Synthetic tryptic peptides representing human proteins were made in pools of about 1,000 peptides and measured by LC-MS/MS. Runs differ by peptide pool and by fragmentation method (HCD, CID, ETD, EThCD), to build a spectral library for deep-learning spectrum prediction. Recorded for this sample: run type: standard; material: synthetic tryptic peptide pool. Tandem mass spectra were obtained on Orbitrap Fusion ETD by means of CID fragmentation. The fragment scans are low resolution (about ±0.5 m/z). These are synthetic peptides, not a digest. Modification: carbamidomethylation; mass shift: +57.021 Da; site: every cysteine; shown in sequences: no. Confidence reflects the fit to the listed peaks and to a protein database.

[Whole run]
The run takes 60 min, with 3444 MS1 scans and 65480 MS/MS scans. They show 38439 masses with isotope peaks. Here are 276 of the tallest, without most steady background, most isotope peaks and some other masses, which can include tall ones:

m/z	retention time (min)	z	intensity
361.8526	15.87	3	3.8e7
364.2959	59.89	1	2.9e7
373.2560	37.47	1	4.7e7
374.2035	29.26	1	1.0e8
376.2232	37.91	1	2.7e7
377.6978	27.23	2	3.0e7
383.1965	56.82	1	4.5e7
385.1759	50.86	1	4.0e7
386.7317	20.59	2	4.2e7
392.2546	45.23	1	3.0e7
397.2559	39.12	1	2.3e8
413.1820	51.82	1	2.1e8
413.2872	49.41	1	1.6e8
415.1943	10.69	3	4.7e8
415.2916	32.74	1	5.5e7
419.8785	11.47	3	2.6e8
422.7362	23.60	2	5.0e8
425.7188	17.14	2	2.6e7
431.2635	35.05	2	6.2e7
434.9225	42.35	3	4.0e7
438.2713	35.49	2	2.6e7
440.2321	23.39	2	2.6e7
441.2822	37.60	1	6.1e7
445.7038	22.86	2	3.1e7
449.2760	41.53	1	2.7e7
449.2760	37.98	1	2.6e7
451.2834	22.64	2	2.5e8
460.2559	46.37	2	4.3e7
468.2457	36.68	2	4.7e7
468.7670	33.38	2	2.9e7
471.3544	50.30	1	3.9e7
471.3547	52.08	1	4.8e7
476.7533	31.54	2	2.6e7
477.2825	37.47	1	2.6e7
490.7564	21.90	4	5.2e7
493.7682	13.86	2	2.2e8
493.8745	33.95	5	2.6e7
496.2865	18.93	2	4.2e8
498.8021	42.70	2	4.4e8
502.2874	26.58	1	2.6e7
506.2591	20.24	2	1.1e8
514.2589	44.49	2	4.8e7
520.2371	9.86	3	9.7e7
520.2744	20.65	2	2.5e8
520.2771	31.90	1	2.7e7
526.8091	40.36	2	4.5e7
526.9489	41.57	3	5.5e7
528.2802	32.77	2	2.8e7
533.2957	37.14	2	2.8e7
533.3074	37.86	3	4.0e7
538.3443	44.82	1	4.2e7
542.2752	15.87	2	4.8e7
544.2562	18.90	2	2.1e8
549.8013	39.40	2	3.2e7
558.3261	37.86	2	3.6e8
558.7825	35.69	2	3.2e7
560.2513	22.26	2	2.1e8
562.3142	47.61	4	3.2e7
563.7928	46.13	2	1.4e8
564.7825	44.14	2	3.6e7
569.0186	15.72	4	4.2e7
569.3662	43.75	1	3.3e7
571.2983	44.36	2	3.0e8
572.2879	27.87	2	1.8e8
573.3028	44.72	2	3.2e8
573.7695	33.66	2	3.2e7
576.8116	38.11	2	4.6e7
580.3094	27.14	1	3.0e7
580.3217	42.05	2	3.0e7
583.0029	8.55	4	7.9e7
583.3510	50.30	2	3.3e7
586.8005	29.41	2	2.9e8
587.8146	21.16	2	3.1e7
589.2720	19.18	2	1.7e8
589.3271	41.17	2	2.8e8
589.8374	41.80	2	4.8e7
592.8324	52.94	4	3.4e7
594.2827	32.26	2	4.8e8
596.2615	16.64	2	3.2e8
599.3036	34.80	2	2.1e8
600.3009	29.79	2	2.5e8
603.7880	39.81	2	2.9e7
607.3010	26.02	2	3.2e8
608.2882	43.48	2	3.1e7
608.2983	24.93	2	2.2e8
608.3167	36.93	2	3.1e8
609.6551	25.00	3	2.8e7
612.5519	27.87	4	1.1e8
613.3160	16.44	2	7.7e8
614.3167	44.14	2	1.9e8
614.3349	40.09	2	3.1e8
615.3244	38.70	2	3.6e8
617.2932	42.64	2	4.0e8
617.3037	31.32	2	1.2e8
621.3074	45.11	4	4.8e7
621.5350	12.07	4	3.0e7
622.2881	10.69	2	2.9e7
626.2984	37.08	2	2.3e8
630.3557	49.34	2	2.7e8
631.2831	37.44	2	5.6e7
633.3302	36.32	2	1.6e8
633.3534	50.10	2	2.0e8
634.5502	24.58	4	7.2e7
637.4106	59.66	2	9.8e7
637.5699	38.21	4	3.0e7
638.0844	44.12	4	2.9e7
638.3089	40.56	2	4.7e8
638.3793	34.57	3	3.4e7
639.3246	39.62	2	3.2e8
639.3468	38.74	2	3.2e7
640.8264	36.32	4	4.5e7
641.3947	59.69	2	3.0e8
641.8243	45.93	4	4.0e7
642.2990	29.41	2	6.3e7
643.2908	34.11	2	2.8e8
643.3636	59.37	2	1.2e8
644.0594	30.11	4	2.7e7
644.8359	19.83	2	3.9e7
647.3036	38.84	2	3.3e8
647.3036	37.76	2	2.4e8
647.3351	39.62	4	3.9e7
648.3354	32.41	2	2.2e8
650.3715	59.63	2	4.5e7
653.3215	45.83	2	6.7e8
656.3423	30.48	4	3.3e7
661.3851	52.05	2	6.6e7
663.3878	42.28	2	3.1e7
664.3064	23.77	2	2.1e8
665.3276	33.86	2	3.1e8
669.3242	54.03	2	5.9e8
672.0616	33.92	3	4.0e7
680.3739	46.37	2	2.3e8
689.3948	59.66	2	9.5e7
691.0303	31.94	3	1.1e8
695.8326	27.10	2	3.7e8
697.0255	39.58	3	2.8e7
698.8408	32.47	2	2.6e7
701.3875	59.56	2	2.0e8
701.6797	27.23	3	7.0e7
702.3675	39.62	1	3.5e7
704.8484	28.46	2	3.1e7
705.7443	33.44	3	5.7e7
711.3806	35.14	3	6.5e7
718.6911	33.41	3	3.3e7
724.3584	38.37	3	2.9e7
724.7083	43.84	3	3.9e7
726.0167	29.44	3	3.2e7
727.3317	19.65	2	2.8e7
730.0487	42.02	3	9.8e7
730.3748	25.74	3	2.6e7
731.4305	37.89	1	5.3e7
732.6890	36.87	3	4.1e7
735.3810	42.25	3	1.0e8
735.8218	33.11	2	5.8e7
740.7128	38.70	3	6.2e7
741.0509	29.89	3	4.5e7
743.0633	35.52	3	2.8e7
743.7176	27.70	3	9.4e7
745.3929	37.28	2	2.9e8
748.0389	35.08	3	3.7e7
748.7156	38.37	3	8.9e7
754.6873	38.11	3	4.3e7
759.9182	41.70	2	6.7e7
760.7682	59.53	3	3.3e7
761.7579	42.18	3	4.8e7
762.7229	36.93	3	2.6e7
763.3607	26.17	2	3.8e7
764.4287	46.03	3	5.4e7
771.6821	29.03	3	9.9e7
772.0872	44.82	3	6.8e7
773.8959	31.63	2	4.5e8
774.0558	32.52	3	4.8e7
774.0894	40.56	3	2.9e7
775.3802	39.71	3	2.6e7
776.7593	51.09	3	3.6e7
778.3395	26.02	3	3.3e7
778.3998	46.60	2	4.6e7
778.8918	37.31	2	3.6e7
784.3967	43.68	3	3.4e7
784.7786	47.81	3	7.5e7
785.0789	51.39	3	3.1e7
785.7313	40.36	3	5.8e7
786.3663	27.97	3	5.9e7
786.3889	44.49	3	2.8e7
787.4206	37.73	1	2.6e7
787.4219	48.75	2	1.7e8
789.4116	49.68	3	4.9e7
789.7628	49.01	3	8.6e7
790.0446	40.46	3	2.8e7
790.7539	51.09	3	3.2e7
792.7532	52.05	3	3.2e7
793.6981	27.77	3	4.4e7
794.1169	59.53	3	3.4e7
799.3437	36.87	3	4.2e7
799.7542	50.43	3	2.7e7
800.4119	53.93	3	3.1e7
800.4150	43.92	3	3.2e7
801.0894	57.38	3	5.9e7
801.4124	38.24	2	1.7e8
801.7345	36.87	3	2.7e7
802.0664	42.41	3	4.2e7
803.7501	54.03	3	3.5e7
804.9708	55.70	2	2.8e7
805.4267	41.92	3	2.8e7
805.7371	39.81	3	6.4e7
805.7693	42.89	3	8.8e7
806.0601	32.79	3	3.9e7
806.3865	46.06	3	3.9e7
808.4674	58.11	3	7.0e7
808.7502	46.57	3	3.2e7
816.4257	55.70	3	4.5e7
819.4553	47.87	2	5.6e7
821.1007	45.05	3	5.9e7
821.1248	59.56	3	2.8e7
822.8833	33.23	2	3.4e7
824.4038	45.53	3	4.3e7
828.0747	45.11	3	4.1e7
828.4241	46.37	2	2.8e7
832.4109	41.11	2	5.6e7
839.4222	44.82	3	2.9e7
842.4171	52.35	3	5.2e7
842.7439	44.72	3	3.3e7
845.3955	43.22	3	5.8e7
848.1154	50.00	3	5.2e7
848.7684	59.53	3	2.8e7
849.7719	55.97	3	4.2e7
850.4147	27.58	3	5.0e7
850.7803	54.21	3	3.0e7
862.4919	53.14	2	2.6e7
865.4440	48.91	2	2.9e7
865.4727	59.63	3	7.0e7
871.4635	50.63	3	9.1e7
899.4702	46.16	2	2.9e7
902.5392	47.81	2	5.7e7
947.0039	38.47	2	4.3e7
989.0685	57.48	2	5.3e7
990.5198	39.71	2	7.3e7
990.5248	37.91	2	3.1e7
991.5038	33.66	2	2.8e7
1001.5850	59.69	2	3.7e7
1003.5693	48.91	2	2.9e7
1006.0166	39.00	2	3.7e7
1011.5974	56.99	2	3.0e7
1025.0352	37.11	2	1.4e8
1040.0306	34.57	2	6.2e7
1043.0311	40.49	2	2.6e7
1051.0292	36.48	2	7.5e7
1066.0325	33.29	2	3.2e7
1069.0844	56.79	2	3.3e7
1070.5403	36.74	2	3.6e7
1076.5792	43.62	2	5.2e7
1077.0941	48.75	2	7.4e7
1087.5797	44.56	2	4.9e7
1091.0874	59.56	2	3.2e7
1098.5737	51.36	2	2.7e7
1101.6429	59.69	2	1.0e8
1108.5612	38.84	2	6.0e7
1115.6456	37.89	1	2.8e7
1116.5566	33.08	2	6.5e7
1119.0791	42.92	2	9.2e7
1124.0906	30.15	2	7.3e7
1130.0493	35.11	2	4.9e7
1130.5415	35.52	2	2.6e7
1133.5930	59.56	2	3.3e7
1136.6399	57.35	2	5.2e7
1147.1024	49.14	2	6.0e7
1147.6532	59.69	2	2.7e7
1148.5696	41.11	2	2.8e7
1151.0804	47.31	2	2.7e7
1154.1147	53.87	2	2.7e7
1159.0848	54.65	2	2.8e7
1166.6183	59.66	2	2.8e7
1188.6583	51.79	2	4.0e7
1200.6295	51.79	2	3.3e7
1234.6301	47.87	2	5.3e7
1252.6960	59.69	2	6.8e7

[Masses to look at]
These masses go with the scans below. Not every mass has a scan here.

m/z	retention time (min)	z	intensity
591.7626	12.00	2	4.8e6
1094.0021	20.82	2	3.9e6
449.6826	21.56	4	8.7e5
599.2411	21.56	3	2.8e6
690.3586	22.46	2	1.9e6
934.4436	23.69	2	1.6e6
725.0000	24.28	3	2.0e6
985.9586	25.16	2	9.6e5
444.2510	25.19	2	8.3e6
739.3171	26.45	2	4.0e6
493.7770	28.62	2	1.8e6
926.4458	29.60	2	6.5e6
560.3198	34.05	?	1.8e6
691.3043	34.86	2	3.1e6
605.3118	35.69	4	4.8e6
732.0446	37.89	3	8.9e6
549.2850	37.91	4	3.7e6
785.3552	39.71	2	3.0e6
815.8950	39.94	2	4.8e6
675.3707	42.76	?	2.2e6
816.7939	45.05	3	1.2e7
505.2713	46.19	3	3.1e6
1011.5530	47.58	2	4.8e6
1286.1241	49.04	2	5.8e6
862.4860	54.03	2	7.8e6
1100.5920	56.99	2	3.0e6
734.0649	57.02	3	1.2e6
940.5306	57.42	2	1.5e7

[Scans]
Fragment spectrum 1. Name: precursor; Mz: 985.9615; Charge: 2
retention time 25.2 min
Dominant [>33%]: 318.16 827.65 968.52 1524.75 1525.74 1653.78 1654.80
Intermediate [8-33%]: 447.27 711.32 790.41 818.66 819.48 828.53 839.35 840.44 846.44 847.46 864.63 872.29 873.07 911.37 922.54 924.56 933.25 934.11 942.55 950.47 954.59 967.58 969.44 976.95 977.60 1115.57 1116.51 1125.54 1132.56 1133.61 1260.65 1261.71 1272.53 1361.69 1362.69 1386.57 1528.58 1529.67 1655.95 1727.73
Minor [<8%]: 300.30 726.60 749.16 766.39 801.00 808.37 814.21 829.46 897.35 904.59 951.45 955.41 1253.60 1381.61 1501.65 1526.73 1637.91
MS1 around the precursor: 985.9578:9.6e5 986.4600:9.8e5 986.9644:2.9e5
Fragment annotation: 318.16 [y3 +PDS]; 447.27 [y4 +E]; 711.32 [y6 +TY]; 839.35 [y7 +Q]; 967.58 [y8 +Q]; 1125.54 [y10 +GT]; 1253.60 [y11 +Q]; 1381.61 [y12 +Q]; 1528.58 [y13 +F]; 846.44 [b7]; 1132.56 [b10 +GTQ]; 1260.65 [b11 +Q]; 1361.69 [b12 +T]; 1524.75 [b13 +Y]; 1653.78 [b14 +E]; 827.65 [b14²⁺]; 950.47 [y8-NH3]; 1115.57 [b10-NH3]; 976.95 [precursor-H2O²⁺]; 840.44 [y7 M+1]; 847.46 [b7 M+1]; 951.45 [y8-NH3 M+1]; 1261.71 [b11 M+1]; 1362.69 [b12 M+1]; 1525.74 [b13 M+1]; 1529.67 [y13 M+1]; 1654.80 [b14 M+1]
Likeliest peptide: KNTVFQQGTQQTYEPDS 99%

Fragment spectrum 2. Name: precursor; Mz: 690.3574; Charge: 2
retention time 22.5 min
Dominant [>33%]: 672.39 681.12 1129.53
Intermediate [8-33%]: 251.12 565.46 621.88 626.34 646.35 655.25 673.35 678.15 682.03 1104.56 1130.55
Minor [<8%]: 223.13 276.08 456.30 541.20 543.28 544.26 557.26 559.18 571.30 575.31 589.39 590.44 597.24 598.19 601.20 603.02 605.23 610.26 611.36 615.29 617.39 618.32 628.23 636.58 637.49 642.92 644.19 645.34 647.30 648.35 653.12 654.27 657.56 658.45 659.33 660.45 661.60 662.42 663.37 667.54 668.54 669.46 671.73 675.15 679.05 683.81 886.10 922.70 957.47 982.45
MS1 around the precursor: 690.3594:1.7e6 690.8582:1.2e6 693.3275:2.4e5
Fragment annotation: 276.08 [y2 +KE]; 1129.53 [y10]; 565.46 [y10²⁺]; 621.88 [y11²⁺ +L]; 251.12 [b2 +HL]; 1104.56 [b10]; 605.23 [y5-NH3]; 223.13 [a2]; 681.12 [precursor-H2O²⁺]; 1130.55 [y10 M+1]
Likeliest peptide: HLPGPQQQAFKE 70%; something unlisted 30%

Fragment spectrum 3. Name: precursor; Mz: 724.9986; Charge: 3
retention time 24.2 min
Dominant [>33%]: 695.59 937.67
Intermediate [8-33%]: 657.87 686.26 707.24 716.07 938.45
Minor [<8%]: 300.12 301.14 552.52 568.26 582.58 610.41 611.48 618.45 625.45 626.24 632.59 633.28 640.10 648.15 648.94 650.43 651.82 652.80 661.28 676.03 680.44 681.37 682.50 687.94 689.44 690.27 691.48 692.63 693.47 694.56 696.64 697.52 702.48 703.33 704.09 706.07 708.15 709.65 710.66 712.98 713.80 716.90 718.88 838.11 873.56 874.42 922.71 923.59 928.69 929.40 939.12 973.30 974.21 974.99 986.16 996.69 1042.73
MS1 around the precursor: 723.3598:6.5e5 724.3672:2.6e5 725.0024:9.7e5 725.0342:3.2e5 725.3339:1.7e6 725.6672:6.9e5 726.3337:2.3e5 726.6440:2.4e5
Fragment annotation: 300.12 [y3 +PIA]; 707.24 [b5]; 838.11 [b14²⁺]; 937.67 [b16²⁺ +AQ]; 986.16 [b17²⁺ +P]; 657.87 [b17³⁺]; 1042.73 [b18²⁺ +I]; 695.59 [b18³⁺]; 716.07 [b12-H2O²⁺]; 708.15 [b5 M+1]
Likeliest peptide: YSRHYSPEDEPSPEAQPIA 99%

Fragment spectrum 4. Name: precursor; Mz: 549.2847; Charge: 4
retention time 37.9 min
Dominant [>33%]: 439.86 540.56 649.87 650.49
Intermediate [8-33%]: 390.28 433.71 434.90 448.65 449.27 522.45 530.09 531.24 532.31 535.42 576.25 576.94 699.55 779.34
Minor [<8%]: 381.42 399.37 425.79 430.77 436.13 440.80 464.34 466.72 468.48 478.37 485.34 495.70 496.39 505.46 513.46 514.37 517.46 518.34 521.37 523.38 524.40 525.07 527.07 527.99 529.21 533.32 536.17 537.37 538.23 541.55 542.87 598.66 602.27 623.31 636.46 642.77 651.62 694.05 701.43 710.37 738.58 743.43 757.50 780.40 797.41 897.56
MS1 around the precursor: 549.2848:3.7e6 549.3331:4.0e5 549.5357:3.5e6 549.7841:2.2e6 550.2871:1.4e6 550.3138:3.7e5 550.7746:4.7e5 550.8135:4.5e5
Fragment annotation: 576.25 [y10²⁺]; 649.87 [y11²⁺ +F]; 433.71 [y11³⁺]; 699.55 [y12²⁺ +V]; 623.31 [b6]; 710.37 [b7 +S]; 797.41 [b8 +S]; 448.65 [b9²⁺ +V]; 522.45 [b10²⁺ +F]; 531.24 [y4-NH3]; 779.34 [b8-H2O]; 780.40 [b8-H2O M+1]
Likeliest peptide: LHVSGESSVFSESGKDFLLR 99%

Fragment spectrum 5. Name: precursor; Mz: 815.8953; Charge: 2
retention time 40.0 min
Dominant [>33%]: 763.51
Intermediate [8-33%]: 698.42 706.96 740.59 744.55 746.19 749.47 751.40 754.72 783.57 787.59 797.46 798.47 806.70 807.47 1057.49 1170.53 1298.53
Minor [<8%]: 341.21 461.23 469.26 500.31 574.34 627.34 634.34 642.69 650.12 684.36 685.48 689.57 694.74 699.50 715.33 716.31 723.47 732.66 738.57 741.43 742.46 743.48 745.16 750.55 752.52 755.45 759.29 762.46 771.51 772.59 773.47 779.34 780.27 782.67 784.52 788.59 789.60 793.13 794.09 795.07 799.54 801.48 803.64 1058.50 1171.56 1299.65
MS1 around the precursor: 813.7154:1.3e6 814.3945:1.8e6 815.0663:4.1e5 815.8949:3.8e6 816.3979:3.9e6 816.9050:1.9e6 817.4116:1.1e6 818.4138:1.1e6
Fragment annotation: 461.23 [y4]; 574.34 [y5 +L]; 801.48 [y7 +NI]; 723.47 [y13²⁺]; 715.33 [b7]; 1057.49 [b10 +DNI]; 1170.53 [b11 +L]; 1298.53 [b12 +Q]; 706.96 [b13²⁺ +N]; 763.51 [b14²⁺ +L]; 783.57 [y7-H2O]; 627.34 [b6-NH3]; 806.70 [precursor-H2O²⁺]; 1171.56 [b11 M+1]; 1299.65 [b12 M+1]
Likeliest peptide: ANYSHAADNILQNLS 99%

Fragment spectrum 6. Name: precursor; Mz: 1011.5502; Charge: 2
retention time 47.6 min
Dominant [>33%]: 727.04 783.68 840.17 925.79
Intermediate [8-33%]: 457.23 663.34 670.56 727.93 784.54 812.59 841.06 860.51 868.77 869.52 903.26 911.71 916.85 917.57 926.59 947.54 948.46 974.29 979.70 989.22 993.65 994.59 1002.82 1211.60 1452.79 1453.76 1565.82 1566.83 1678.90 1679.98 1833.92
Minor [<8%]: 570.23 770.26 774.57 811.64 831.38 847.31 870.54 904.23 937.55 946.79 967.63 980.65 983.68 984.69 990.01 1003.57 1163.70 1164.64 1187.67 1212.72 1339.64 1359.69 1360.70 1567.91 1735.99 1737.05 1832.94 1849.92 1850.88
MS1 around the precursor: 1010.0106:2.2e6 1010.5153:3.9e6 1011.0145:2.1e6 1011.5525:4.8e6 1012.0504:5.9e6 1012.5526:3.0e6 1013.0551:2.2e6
Fragment annotation: 457.23 [y5]; 570.23 [y6 +I]; 811.64 [y8 +QL]; 1359.69 [y14]; 663.34 [b6]; 831.38 [b8 +PA]; 1211.60 [b12]; 1339.64 [b13 +Q]; 670.56 [b13²⁺]; 1452.79 [b14 +L]; 727.04 [b14²⁺]; 1565.82 [b15 +I]; 783.68 [b15²⁺]; 1678.90 [b16 +L]; 840.17 [b16²⁺]; 1735.99 [b17 +G]; 868.77 [b17²⁺]; 1849.92 [b18 +N]; 925.79 [b18²⁺]; 974.29 [b19²⁺ +P]; 1832.94 [b18-NH3]; 860.51 [a9]; 1002.82 [precursor-H2O²⁺]; 1212.72 [b12 M+1]; 1360.70 [y14 M+1]; 1453.76 [b14 M+1]; 1566.83 [b15 M+1]; 1679.98 [b16 M+1]; 1737.05 [b17 M+1]; 1850.88 [b18 M+1]
Likeliest peptide: IIMAAYPAGHSVQLILGNPG 99%

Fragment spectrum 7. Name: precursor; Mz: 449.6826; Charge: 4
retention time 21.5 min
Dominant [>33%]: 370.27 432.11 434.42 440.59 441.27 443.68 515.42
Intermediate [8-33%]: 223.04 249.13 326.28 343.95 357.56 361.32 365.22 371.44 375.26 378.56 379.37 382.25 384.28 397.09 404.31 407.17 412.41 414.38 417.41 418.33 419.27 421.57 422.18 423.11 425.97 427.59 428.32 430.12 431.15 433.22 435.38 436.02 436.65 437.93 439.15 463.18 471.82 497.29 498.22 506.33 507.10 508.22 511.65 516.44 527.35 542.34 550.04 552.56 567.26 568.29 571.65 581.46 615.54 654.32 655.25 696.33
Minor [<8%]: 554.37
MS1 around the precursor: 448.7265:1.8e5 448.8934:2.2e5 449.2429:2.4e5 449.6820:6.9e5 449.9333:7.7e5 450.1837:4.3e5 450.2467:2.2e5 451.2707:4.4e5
Fragment annotation: 568.29 [y4]; 471.82 [y7²⁺ +WTS]; 515.42 [y8²⁺ +S]; 567.26 [b5]; 654.32 [b6 +S]; 384.28 [b7²⁺ +L]
Likeliest peptide: AQHDDSLSWTSCDHH 99%

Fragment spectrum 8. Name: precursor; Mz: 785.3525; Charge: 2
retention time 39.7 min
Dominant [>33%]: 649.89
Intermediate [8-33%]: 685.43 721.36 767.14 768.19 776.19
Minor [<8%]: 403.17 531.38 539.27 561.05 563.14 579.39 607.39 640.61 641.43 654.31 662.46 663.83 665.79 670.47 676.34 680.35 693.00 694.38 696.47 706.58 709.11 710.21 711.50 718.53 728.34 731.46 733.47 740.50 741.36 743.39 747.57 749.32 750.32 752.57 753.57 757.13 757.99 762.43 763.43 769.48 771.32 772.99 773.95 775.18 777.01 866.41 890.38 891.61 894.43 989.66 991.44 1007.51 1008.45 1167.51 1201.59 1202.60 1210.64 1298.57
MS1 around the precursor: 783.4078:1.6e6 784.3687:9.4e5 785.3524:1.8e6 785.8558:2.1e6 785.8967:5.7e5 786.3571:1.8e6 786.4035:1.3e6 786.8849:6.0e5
Fragment annotation: 403.17 [y3 +SHC]; 563.14 [y4 +C]; 676.34 [y5 +L]; 890.38 [y7 +DV]; 991.44 [y8 +T]; 1201.59 [y10 +PL]; 1298.57 [y11 +P]; 649.89 [y11²⁺]; 685.43 [y12²⁺ +A]; 579.39 [b6]; 680.35 [b7 +T]; 894.43 [b9 +DV]; 1007.51 [b10 +L]; 1167.51 [b11 +C]; 662.46 [b7-H2O]; 776.19 [precursor-H2O²⁺]; 1008.45 [b10 M+1]; 1202.60 [y10 M+1]
Likeliest peptide: AEAPPLTDVLCSHC 99%

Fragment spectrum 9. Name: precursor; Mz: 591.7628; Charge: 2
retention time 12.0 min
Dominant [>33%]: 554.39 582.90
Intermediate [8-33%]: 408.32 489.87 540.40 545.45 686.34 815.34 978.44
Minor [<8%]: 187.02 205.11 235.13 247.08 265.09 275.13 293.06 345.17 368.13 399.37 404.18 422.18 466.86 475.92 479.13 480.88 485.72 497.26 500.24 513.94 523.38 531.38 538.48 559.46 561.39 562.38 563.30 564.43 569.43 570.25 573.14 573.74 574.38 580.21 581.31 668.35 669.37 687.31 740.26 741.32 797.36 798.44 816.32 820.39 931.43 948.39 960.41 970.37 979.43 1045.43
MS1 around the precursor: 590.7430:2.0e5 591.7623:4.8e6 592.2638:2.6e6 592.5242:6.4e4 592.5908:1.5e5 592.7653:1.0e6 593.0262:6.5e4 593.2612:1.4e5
Fragment annotation: 368.13 [y3 +YEG]; 497.26 [y4 +E]; 1045.43 [y9]; 523.38 [y9²⁺]; 235.13 [b2 +HP]; 500.24 [b4 +QH]; 686.34 [b6 +SV]; 815.34 [b7 +E]; 408.32 [b7²⁺]; 978.44 [b8 +Y]; 489.87 [b8²⁺]; 554.39 [b9²⁺ +E]; 187.02 [y2-H2O]; 668.35 [b6-H2O]; 797.36 [b7-H2O]; 960.41 [b8-H2O]; 545.45 [b9-H2O²⁺]; 582.90 [precursor-H2O²⁺]; 687.31 [b6 M+1]; 816.32 [b7 M+1]; 979.43 [b8 M+1]
Likeliest peptide: HPQHSVEYEG 99%

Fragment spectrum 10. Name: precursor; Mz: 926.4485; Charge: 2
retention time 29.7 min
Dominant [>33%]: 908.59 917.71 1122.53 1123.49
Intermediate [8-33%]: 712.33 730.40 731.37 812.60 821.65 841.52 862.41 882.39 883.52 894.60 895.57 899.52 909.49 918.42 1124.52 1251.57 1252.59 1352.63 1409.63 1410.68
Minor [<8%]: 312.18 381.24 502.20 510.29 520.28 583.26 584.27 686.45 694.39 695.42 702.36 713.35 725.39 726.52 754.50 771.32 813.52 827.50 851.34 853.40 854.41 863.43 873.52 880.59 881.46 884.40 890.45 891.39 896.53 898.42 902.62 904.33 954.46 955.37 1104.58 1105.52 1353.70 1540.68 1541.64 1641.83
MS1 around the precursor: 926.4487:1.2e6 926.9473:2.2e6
Fragment annotation: 381.24 [y3 +FSK]; 510.29 [y4 +E]; 725.39 [y6 +NT]; 853.40 [y7 +Q]; 954.46 [y8 +T]; 1122.53 [y10 +PA]; 1251.57 [y11 +E]; 1352.63 [y12 +T]; 1409.63 [y13 +G]; 1540.68 [y14 +M]; 1641.83 [y15 +T]; 821.65 [y15²⁺]; 312.18 [b3 +PIT]; 730.40 [b7]; 827.50 [b8 +P]; 898.42 [b9 +A]; 1104.58 [y10-H2O]; 1105.52 [y10-NH3]; 812.60 [y15-H2O²⁺]; 583.26 [b6-H2O]; 712.33 [b7-H2O]; 702.36 [a7]; 917.71 [precursor-H2O²⁺]; 918.42 [precursor-NH3²⁺]; 726.52 [y6 M+1]; 731.37 [b7 M+1]; 854.41 [y7 M+1]; 955.37 [y8 M+1]; 1123.49 [y10 M+1]; 1252.59 [y11 M+1]; 1353.70 [y12 M+1]; 1410.68 [y13 M+1]
Likeliest peptide: PITMGTEPATQNTEFSK 99%

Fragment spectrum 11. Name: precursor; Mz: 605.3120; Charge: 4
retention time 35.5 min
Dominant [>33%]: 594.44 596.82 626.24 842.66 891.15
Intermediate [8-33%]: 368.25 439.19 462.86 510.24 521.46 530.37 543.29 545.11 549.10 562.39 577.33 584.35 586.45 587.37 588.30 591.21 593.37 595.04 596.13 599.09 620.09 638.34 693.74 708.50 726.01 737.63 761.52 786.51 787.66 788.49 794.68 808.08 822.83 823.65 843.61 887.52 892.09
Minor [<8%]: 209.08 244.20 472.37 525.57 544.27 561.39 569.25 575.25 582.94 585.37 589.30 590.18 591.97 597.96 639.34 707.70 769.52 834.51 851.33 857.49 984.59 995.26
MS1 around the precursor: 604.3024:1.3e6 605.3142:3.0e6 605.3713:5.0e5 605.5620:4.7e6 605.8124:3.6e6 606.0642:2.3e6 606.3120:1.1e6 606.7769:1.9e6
Fragment annotation: 244.20 [y2 +PK]; 543.29 [y4 +LW]; 786.51 [y6 +QD]; 857.49 [y7 +A]; 842.66 [y14²⁺]; 891.15 [y15²⁺ +P]; 594.44 [y15³⁺]; 737.63 [y19³⁺]; 209.08 [b2 +HA]; 439.19 [b4 +MV]; 510.24 [b5 +A]; 638.34 [b6 +K]; 368.25 [b7²⁺ +P]; 596.13 [b11²⁺]; 521.46 [b14³⁺ +SHF]; 545.11 [b15³⁺ +A]; 626.24 [b17³⁺ +QD]; 995.26 [b18²⁺ +L]; 726.01 [b19³⁺ +W]; 808.08 [b15-H2O²⁺]; 544.27 [y4 M+1]
Likeliest peptide: HAMVAKPPVVCSHFAQDLWPK 99%

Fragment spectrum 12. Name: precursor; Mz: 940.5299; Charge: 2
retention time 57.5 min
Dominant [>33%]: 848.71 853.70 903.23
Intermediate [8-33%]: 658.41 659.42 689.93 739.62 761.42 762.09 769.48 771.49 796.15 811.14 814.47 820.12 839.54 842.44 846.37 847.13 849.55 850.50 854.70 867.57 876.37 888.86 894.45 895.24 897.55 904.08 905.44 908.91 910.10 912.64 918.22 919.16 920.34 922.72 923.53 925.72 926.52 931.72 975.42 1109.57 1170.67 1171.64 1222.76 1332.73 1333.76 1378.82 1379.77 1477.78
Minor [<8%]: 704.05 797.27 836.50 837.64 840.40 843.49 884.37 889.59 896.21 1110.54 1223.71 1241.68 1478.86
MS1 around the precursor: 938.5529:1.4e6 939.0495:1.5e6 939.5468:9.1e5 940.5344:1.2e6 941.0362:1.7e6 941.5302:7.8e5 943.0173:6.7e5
Fragment annotation: 658.41 [y6]; 771.49 [y7 +L]; 842.44 [y8 +A]; 1170.67 [y11 +NLT]; 1241.68 [y12 +A]; 848.71 [y16²⁺]; 1109.57 [b11]; 1222.76 [b12 +L]; 1378.82 [b13 +R]; 1477.78 [b14 +V]; 796.15 [b15²⁺ +L]; 853.70 [b16²⁺ +D]; 903.23 [b17²⁺ +V]; 931.72 [precursor-H2O²⁺]; 659.42 [y6 M+1]; 843.49 [y8 M+1]; 1110.54 [b11 M+1]; 1171.64 [y11 M+1]; 1379.77 [b13 M+1]; 1478.86 [b14 M+1]
Likeliest peptide: LAPEDLANLTALRVLDVG 99%

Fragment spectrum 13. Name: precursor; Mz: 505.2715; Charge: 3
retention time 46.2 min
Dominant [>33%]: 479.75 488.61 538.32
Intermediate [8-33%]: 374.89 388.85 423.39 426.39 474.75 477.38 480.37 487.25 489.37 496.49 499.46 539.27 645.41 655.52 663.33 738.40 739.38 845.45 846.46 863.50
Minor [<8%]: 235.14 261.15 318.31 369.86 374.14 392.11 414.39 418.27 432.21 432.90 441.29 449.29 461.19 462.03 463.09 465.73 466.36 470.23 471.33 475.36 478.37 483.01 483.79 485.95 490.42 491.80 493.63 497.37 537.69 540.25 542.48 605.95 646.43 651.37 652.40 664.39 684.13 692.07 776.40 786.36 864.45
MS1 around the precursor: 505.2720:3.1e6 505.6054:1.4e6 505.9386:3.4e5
Fragment annotation: 441.29 [y3 +HVW]; 538.32 [y4 +P]; 651.37 [y5 +I]; 738.40 [y6 +S]; 369.86 [y6²⁺]; 426.39 [y7²⁺ +I]; 692.07 [y12²⁺]; 663.33 [b6]; 776.40 [b7 +I]; 388.85 [b7²⁺]; 863.50 [b8 +S]; 432.21 [b8²⁺]; 488.61 [b9²⁺ +I]; 605.95 [b11²⁺ +PH]; 655.52 [b12²⁺ +V]; 845.45 [b8-H2O]; 479.75 [b9-H2O²⁺]; 423.39 [b8-H2O²⁺ or y11-H2O³⁺]; 499.46 [precursor-H2O³⁺]; 539.27 [y4 M+1]; 652.40 [y5 M+1]; 664.39 [b6 M+1]; 739.38 [y6 M+1]; 846.46 [b8-H2O M+1]; 864.45 [b8 M+1]
Likeliest peptide: MPHSPLISIPHVW 99%

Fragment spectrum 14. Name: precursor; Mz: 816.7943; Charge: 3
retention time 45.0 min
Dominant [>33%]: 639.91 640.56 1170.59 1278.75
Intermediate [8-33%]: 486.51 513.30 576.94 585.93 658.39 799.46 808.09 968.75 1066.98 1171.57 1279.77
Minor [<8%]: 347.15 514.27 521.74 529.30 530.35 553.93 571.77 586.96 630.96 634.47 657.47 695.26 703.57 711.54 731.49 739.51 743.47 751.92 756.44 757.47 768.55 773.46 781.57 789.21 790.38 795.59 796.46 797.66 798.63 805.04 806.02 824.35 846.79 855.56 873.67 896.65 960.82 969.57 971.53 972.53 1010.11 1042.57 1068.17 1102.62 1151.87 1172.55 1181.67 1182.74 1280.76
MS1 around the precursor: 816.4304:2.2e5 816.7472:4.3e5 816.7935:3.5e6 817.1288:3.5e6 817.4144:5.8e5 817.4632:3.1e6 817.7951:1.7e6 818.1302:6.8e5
Fragment annotation: 529.30 [y5]; 657.47 [y6 +Q]; 756.44 [y7 +V]; 855.56 [y8 +V]; 1181.67 [y11 +PQT]; 1278.75 [y12 +P]; 639.91 [y12²⁺]; 968.75 [y18²⁺]; 513.30 [b4]; 971.53 [b8]; 486.51 [b8²⁺]; 1042.57 [b9 +A]; 521.74 [b9²⁺]; 1170.59 [b10 +Q]; 585.93 [b10²⁺]; 634.47 [b11²⁺ +P]; 896.65 [b16²⁺]; 1010.11 [b18²⁺ +QV]; 1066.98 [b19²⁺ +L]; 576.94 [b10-H2O²⁺]; 514.27 [b4 M+1]; 757.47 [y7 M+1]; 972.53 [b8 M+1]; 1171.57 [b10 M+1]; 1182.74 [y11 M+1]; 1279.77 [y12 M+1]
Likeliest peptide: DRQLPTLM[+15.9949]AQPPQTVVQVLAVK 99%

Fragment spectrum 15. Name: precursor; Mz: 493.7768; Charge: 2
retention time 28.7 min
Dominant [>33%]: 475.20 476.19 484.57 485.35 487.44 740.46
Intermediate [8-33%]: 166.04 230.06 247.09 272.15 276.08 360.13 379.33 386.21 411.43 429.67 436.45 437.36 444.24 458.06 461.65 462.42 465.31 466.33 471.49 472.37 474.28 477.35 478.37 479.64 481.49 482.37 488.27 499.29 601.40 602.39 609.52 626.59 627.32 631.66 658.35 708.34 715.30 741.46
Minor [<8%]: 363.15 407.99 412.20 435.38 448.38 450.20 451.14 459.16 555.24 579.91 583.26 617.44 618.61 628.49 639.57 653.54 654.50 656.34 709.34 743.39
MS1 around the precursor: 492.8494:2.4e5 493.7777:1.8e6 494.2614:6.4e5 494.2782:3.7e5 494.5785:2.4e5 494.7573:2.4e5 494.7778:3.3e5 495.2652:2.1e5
Fragment annotation: 272.15 [y2 +PR]; 386.21 [y3 +N]; 499.29 [y4 +L]; 627.32 [y5 +Q]; 740.46 [y6 +L]; 444.24 [y7²⁺ +M[+15.9949]]; 247.09 [b2 +VM[+15.9949]]; 360.13 [b3 +L]; 601.40 [b5 +QL]; 715.30 [b6 +N]; 583.26 [b5-H2O]; 484.57 [precursor-H2O²⁺]; 628.49 [y5 M+1]; 741.46 [y6 M+1]
Likeliest peptide: VM[+15.9949]LQLNPR 99%

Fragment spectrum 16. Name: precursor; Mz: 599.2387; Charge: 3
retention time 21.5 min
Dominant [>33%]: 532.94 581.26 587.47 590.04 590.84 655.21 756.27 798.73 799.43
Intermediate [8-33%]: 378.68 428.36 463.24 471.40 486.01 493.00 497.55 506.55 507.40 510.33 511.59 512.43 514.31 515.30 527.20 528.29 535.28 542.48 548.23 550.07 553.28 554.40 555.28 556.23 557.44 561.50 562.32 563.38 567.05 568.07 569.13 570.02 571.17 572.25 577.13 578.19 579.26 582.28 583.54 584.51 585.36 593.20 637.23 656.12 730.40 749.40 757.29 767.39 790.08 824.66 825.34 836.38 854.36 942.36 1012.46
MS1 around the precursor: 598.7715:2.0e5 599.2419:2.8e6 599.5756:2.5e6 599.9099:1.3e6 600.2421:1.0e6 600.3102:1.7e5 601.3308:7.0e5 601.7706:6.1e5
Fragment annotation: 655.21 [y5]; 756.27 [y6 +T]; 942.36 [y7 +W]; 515.30 [y8²⁺ +S]; 730.40 [y12²⁺]; 798.73 [y13²⁺ +H]; 532.94 [y13³⁺]; 767.39 [b7]; 854.36 [b8 +S]; 836.38 [b8-H2O]; 637.23 [b6-NH3 or y5-H2O]; 656.12 [y5 M+1]; 757.29 [y6 M+1]
Likeliest peptide: AQHDDSLSWTSCDHH 99%

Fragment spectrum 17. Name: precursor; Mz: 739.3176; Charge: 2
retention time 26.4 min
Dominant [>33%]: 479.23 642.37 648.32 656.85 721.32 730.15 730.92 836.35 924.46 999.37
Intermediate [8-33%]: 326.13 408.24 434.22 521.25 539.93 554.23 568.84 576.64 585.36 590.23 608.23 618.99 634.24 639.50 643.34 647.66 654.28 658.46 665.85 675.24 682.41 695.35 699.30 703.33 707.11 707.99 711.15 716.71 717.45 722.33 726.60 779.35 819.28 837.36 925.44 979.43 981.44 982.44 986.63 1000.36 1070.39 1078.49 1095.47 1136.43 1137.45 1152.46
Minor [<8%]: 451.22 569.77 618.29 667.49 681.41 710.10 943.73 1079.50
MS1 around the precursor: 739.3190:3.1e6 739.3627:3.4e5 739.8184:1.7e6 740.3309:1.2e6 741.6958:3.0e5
Fragment annotation: 326.13 [y2 +CF]; 554.23 [y5 +GNG]; 779.35 [y7 +PQ]; 836.35 [y8 +G]; 999.37 [y9 +Y]; 1070.39 [y10 +A]; 408.24 [b5]; 479.23 [b6 +A]; 642.37 [b7 +Y]; 699.30 [b8 +G]; 924.46 [b10 +PQ]; 981.44 [b11 +G]; 1095.47 [b12 +N]; 656.85 [b14²⁺ +GC]; 819.28 [y8-NH3]; 681.41 [b8-H2O]; 1078.49 [b12-NH3]; 451.22 [a6]; 682.41 [y6 or y13²⁺]; 1152.46 [b13 or y11-NH3]; 730.15 [precursor-H2O²⁺]; 643.34 [b7 M+1]; 837.36 [y8 M+1]; 925.44 [b10 M+1]; 982.44 [b11 M+1]; 1000.36 [y9 M+1]; 1079.50 [b12-NH3 M+1]
Likeliest peptide: GGGHVAYGPQGNGCF 99%

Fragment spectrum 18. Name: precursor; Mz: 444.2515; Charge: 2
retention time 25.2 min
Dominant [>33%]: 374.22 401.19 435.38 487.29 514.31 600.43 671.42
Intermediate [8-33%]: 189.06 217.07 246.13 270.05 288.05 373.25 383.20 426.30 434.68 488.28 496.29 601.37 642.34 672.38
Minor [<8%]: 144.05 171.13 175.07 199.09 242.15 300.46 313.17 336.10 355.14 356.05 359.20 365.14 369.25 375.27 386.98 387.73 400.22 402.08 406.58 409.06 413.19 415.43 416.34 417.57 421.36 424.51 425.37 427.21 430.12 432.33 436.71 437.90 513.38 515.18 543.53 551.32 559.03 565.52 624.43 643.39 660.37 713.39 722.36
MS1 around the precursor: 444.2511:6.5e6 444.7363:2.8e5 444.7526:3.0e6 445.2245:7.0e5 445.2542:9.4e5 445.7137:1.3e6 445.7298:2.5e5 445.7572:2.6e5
Fragment annotation: 175.07 [y1 +R]; 246.13 [y2 +A]; 374.22 [y3 +Q]; 487.29 [y4 +L]; 600.43 [y5 +L]; 671.42 [y6 +A]; 217.07 [b2 +DT]; 288.05 [b3 +A]; 401.19 [b4 +L]; 514.31 [b5 +L]; 642.34 [b6 +Q]; 713.39 [b7 +A]; 199.09 [b2-H2O]; 270.05 [b3-H2O]; 383.20 [b4-H2O]; 496.29 [b5-H2O]; 624.43 [b6-H2O]; 189.06 [a2]; 373.25 [a4]; 435.38 [precursor-H2O²⁺]; 375.27 [y3 M+1]; 402.08 [b4 M+1]; 488.28 [y4 M+1]; 515.18 [b5 M+1]; 601.37 [y5 M+1]; 643.39 [b6 M+1]; 672.38 [y6 M+1]
Likeliest peptide: DTALLQAR 99%

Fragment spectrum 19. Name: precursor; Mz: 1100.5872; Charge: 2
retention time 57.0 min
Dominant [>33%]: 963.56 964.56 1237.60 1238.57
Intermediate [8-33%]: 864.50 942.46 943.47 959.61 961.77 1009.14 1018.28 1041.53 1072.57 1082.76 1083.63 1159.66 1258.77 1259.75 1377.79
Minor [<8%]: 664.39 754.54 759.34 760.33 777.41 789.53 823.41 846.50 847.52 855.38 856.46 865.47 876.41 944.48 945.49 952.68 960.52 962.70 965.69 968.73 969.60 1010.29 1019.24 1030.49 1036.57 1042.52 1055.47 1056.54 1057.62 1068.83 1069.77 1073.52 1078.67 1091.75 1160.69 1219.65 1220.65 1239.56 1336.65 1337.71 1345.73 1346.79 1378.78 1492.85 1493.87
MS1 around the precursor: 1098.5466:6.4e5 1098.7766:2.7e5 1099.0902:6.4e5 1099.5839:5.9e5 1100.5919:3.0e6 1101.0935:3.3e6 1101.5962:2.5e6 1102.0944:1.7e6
Fragment annotation: 855.38 [y7]; 942.46 [y8 +S]; 1041.53 [y9 +V]; 1237.60 [y11 +PV]; 1336.65 [y12 +V]; 664.39 [b7]; 864.50 [b9 +SL]; 963.56 [b10 +V]; 1159.66 [b12 +PV]; 1258.77 [b13 +V]; 1345.73 [b14 +S]; 1492.85 [b15 +F]; 961.77 [b19²⁺]; 1018.28 [b20²⁺ +L]; 1219.65 [y11-H2O]; 1220.65 [y11-NH3]; 846.50 [b9-H2O]; 945.49 [b10-H2O]; 865.47 [b9 M+1]; 943.47 [y8 M+1]; 964.56 [b10 M+1]; 1160.69 [b12 M+1]; 1238.57 [y11 M+1]; 1259.75 [b13 M+1]; 1337.71 [y12 M+1]; 1346.79 [b14 M+1]; 1493.87 [b15 M+1]
Likeliest peptide: IALTHGASLVPVVSFGENELF 90%

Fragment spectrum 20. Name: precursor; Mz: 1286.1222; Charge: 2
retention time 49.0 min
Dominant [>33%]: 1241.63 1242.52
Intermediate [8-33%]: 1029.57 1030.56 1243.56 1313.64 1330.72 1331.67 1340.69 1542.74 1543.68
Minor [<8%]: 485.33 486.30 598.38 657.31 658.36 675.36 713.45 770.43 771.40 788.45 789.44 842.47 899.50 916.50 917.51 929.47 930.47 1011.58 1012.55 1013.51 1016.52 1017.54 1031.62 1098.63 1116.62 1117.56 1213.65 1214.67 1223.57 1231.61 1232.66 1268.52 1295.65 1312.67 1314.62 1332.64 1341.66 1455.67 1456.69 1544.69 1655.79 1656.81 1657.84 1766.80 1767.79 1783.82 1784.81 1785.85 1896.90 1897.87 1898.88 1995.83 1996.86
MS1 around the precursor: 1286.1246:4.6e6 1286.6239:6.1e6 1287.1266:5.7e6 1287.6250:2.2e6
Fragment annotation: 485.33 [y3 +YFR]; 598.38 [y4 +I]; 713.45 [y5 +D]; 842.47 [y6 +E]; 929.47 [y7 +S]; 1016.52 [y8 +S]; 1241.63 [y10 +PQ]; 1340.69 [y11 +V]; 1455.67 [y12 +D]; 1542.74 [y13 +S]; 1655.79 [y14 +I]; 1783.82 [y15 +Q]; 1896.90 [y16 +I]; 675.36 [b6]; 788.45 [b7 +I]; 916.50 [b8 +Q]; 1029.57 [b9 +I]; 1116.62 [b10 +S]; 1231.61 [b11 +D]; 1330.72 [b12 +V]; 1766.80 [y15-NH3]; 657.31 [b6-H2O]; 658.36 [b6-NH3]; 770.43 [b7-H2O]; 771.40 [b7-NH3]; 899.50 [b8-NH3]; 1011.58 [b9-H2O]; 1012.55 [b9-NH3]; 1098.63 [b10-H2O]; 1213.65 [b11-H2O]; 1312.67 [b12-H2O]; 1313.64 [b12-NH3]; 486.30 [y3 M+1]; 789.44 [b7 M+1]; 917.51 [b8 M+1]; 930.47 [y7 M+1]; 1013.51 [b9-NH3 M+1]; 1017.54 [y8 M+1]; 1030.56 [b9 M+1]; 1117.56 [b10 M+1]; 1232.66 [b11 M+1]; 1242.52 [y10 M+1]; 1314.62 [b12-NH3 M+1]; 1331.67 [b12 M+1]; 1341.66 [y11 M+1]; 1456.69 [y12 M+1]; 1543.68 [y13 M+1]; 1656.81 [y14 M+1]; 1767.79 [y15-NH3 M+1]; 1784.81 [y15 M+1]; 1897.87 [y16 M+1]
Likeliest peptide: DGQQFVIQISDVPQSSEDIYFR 99%

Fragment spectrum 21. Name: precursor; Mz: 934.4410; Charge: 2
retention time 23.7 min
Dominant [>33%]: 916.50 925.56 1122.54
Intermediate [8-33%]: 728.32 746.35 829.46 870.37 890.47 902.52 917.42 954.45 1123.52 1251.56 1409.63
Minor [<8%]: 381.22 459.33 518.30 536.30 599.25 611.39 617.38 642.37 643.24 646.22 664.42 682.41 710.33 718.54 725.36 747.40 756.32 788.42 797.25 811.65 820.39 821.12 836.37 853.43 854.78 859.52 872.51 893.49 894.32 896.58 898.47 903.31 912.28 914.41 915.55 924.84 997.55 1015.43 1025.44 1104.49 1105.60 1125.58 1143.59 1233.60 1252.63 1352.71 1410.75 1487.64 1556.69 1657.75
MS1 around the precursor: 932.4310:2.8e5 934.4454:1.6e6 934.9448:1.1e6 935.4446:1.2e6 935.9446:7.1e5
Compared with scan 10, the neutral mass is about 15.99 Da heavier. The peaks in common include scan 10's y3, y6, y7, y8, y10, y11, y12 and y13. Shifted by that mass, divided by the ion's charge: scan 10's b7 to 746.35, b9 to 914.41, y14 to 1556.69, y15 to 1657.75, y15²⁺ to 829.46.
Fragment annotation: 381.22 [y3 +FSK]; 611.39 [y5 +TE]; 725.36 [y6 +N]; 853.43 [y7 +Q]; 954.45 [y8 +T]; 1025.44 [y9 +A]; 1122.54 [y10 +P]; 1251.56 [y11 +E]; 1352.71 [y12 +T]; 1409.63 [y13 +G]; 1556.69 [y14 +M[+15.9949]]; 1657.75 [y15 +T]; 829.46 [y15²⁺]; 459.33 [b4]; 617.38 [b6 +GT]; 746.35 [b7 +E]; 914.41 [b9 +PA]; 1015.43 [b10 +T]; 1143.59 [b11 +Q]; 1487.64 [b14 +NTE]; 836.37 [y7-NH3]; 1104.49 [y10-H2O]; 1233.60 [y11-H2O]; 599.25 [b6-H2O]; 728.32 [b7-H2O]; 997.55 [b10-H2O]; 1125.58 [b11-H2O]; 925.56 [precursor-H2O²⁺]; 747.40 [b7 M+1]; 915.55 [b9 M+1]; 1123.52 [y10 M+1]; 1252.63 [y11 M+1]; 1410.75 [y13 M+1]
Likeliest peptide: PITM[+15.9949]GTEPATQNTEFSK 99%

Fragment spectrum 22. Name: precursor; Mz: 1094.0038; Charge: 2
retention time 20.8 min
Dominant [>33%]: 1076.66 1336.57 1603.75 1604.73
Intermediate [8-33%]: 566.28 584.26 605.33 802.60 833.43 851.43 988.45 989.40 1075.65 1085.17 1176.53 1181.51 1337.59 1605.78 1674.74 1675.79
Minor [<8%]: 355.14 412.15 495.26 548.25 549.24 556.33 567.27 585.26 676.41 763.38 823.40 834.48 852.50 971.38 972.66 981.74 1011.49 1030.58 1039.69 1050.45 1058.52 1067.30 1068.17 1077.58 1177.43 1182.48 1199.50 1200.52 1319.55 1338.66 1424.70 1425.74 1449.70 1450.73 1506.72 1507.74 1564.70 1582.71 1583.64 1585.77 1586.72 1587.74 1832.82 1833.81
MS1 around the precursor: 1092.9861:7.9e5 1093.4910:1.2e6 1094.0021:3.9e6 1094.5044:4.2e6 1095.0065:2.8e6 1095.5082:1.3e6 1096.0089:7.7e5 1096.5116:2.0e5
Fragment annotation: 605.33 [y5]; 676.41 [y6 +A]; 763.38 [y7 +S]; 988.45 [y9 +PQ]; 1075.65 [y10 +S]; 1176.53 [y11 +T]; 1336.57 [y12 +C]; 1449.70 [y13 +I]; 1506.72 [y14 +G]; 1603.75 [y15 +P]; 802.60 [y15²⁺]; 1674.74 [y16 +A]; 1832.82 [y18 +GT]; 355.14 [b3 +PQE]; 412.15 [b4 +G]; 584.26 [b6 +TA]; 851.43 [b9 +PGI]; 1011.49 [b10 +C]; 1199.50 [b12 +TS]; 1424.70 [b14 +PQ]; 1582.71 [b16 +SA]; 971.38 [y9-NH3]; 1058.52 [y10-NH3]; 1319.55 [y12-NH3]; 1585.77 [y15-H2O]; 1586.72 [y15-NH3]; 495.26 [b5-H2O]; 566.28 [b6-H2O]; 833.43 [b9-H2O]; 1181.51 [b12-H2O]; 1564.70 [b16-H2O]; 556.33 [a6]; 823.40 [a9]; 1085.17 [precursor-H2O²⁺]; 585.26 [b6 M+1]; 852.50 [b9 M+1]; 989.40 [y9 M+1]; 1177.43 [y11 M+1]; 1200.52 [b12 M+1]; 1337.59 [y12 M+1]; 1425.74 [b14 M+1]; 1450.73 [y13 M+1]; 1507.74 [y14 M+1]; 1583.64 [b16 M+1]; 1587.74 [y15-NH3 M+1]; 1604.73 [y15 M+1]; 1675.79 [y16 M+1]; 1833.81 [y18 M+1]
Likeliest peptide: PQEGTAPGICTSPQSASQENK 99%

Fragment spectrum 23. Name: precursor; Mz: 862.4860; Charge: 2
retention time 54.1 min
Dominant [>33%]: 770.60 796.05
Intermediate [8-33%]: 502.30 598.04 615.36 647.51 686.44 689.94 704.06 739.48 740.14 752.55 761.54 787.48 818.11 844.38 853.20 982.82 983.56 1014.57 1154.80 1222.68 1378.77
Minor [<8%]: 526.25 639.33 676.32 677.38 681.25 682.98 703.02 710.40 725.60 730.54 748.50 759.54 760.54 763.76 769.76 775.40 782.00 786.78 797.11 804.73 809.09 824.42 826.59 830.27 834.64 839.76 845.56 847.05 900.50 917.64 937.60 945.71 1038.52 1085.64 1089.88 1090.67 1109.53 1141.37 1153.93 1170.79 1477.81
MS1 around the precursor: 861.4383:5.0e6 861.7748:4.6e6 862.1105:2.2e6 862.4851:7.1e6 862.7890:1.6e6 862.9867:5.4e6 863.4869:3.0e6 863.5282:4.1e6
Relative to scan 12, this peptide measures about 156.09 Da lighter. Recurring here: that scan's b11, b12, b13, b14 and b15²⁺. Moved by the same mass: scan 12's y6 to 502.30 (y4 here), y7 to 615.36 (y5 here), y8 to 686.44 (y6 here), y11 to 1014.57 (y9 here), y12 to 1085.64 (y10 here).
Fragment annotation: 502.30 [y4]; 615.36 [y5 +L]; 686.44 [y6 +A]; 787.48 [y7 +T]; 900.50 [y8 +L]; 1014.57 [y9 +N]; 1085.64 [y10 +A]; 770.60 [y14²⁺]; 526.25 [b5]; 639.33 [b6 +L]; 710.40 [b7 +A]; 824.42 [b8 +N]; 937.60 [b9 +L]; 1038.52 [b10 +T]; 1109.53 [b11 +A]; 1222.68 [b12 +L]; 1378.77 [b13 +R]; 689.94 [b13²⁺]; 1477.81 [b14 +V]; 739.48 [b14²⁺]; 796.05 [b15²⁺ +L]; 761.54 [y14-H2O²⁺]
Likeliest peptide: LAPEDLANLTALRVLD 99%

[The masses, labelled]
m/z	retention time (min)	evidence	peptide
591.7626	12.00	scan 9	HPQHSVEYEG
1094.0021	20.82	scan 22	PQEGTAPGICTSPQSASQENK
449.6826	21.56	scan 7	AQHDDSLSWTSCDHH
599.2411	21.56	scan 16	AQHDDSLSWTSCDHH
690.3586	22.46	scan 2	HLPGPQQQAFKE (uncertain)
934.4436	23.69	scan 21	PITM[+15.9949]GTEPATQNTEFSK
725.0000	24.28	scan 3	YSRHYSPEDEPSPEAQPIA
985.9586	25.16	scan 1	KNTVFQQGTQQTYEPDS
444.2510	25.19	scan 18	DTALLQAR
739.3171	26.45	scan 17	GGGHVAYGPQGNGCF
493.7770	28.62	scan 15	VM[+15.9949]LQLNPR
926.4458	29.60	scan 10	PITMGTEPATQNTEFSK
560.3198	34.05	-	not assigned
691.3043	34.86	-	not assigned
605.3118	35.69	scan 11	HAMVAKPPVVCSHFAQDLWPK
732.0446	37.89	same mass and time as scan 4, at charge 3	LHVSGESSVFSESGKDFLLR
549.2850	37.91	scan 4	LHVSGESSVFSESGKDFLLR
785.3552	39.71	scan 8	AEAPPLTDVLCSHC
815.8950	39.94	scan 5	ANYSHAADNILQNLS
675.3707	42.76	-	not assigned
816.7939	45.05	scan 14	DRQLPTLM[+15.9949]AQPPQTVVQVLAVK
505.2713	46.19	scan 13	MPHSPLISIPHVW
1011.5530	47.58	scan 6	IIMAAYPAGHSVQLILGNPG
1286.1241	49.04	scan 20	DGQQFVIQISDVPQSSEDIYFR
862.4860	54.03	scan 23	LAPEDLANLTALRVLD
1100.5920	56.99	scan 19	IALTHGASLVPVVSFGENELF
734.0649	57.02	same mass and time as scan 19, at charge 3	IALTHGASLVPVVSFGENELF
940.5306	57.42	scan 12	LAPEDLANLTALRVLDVG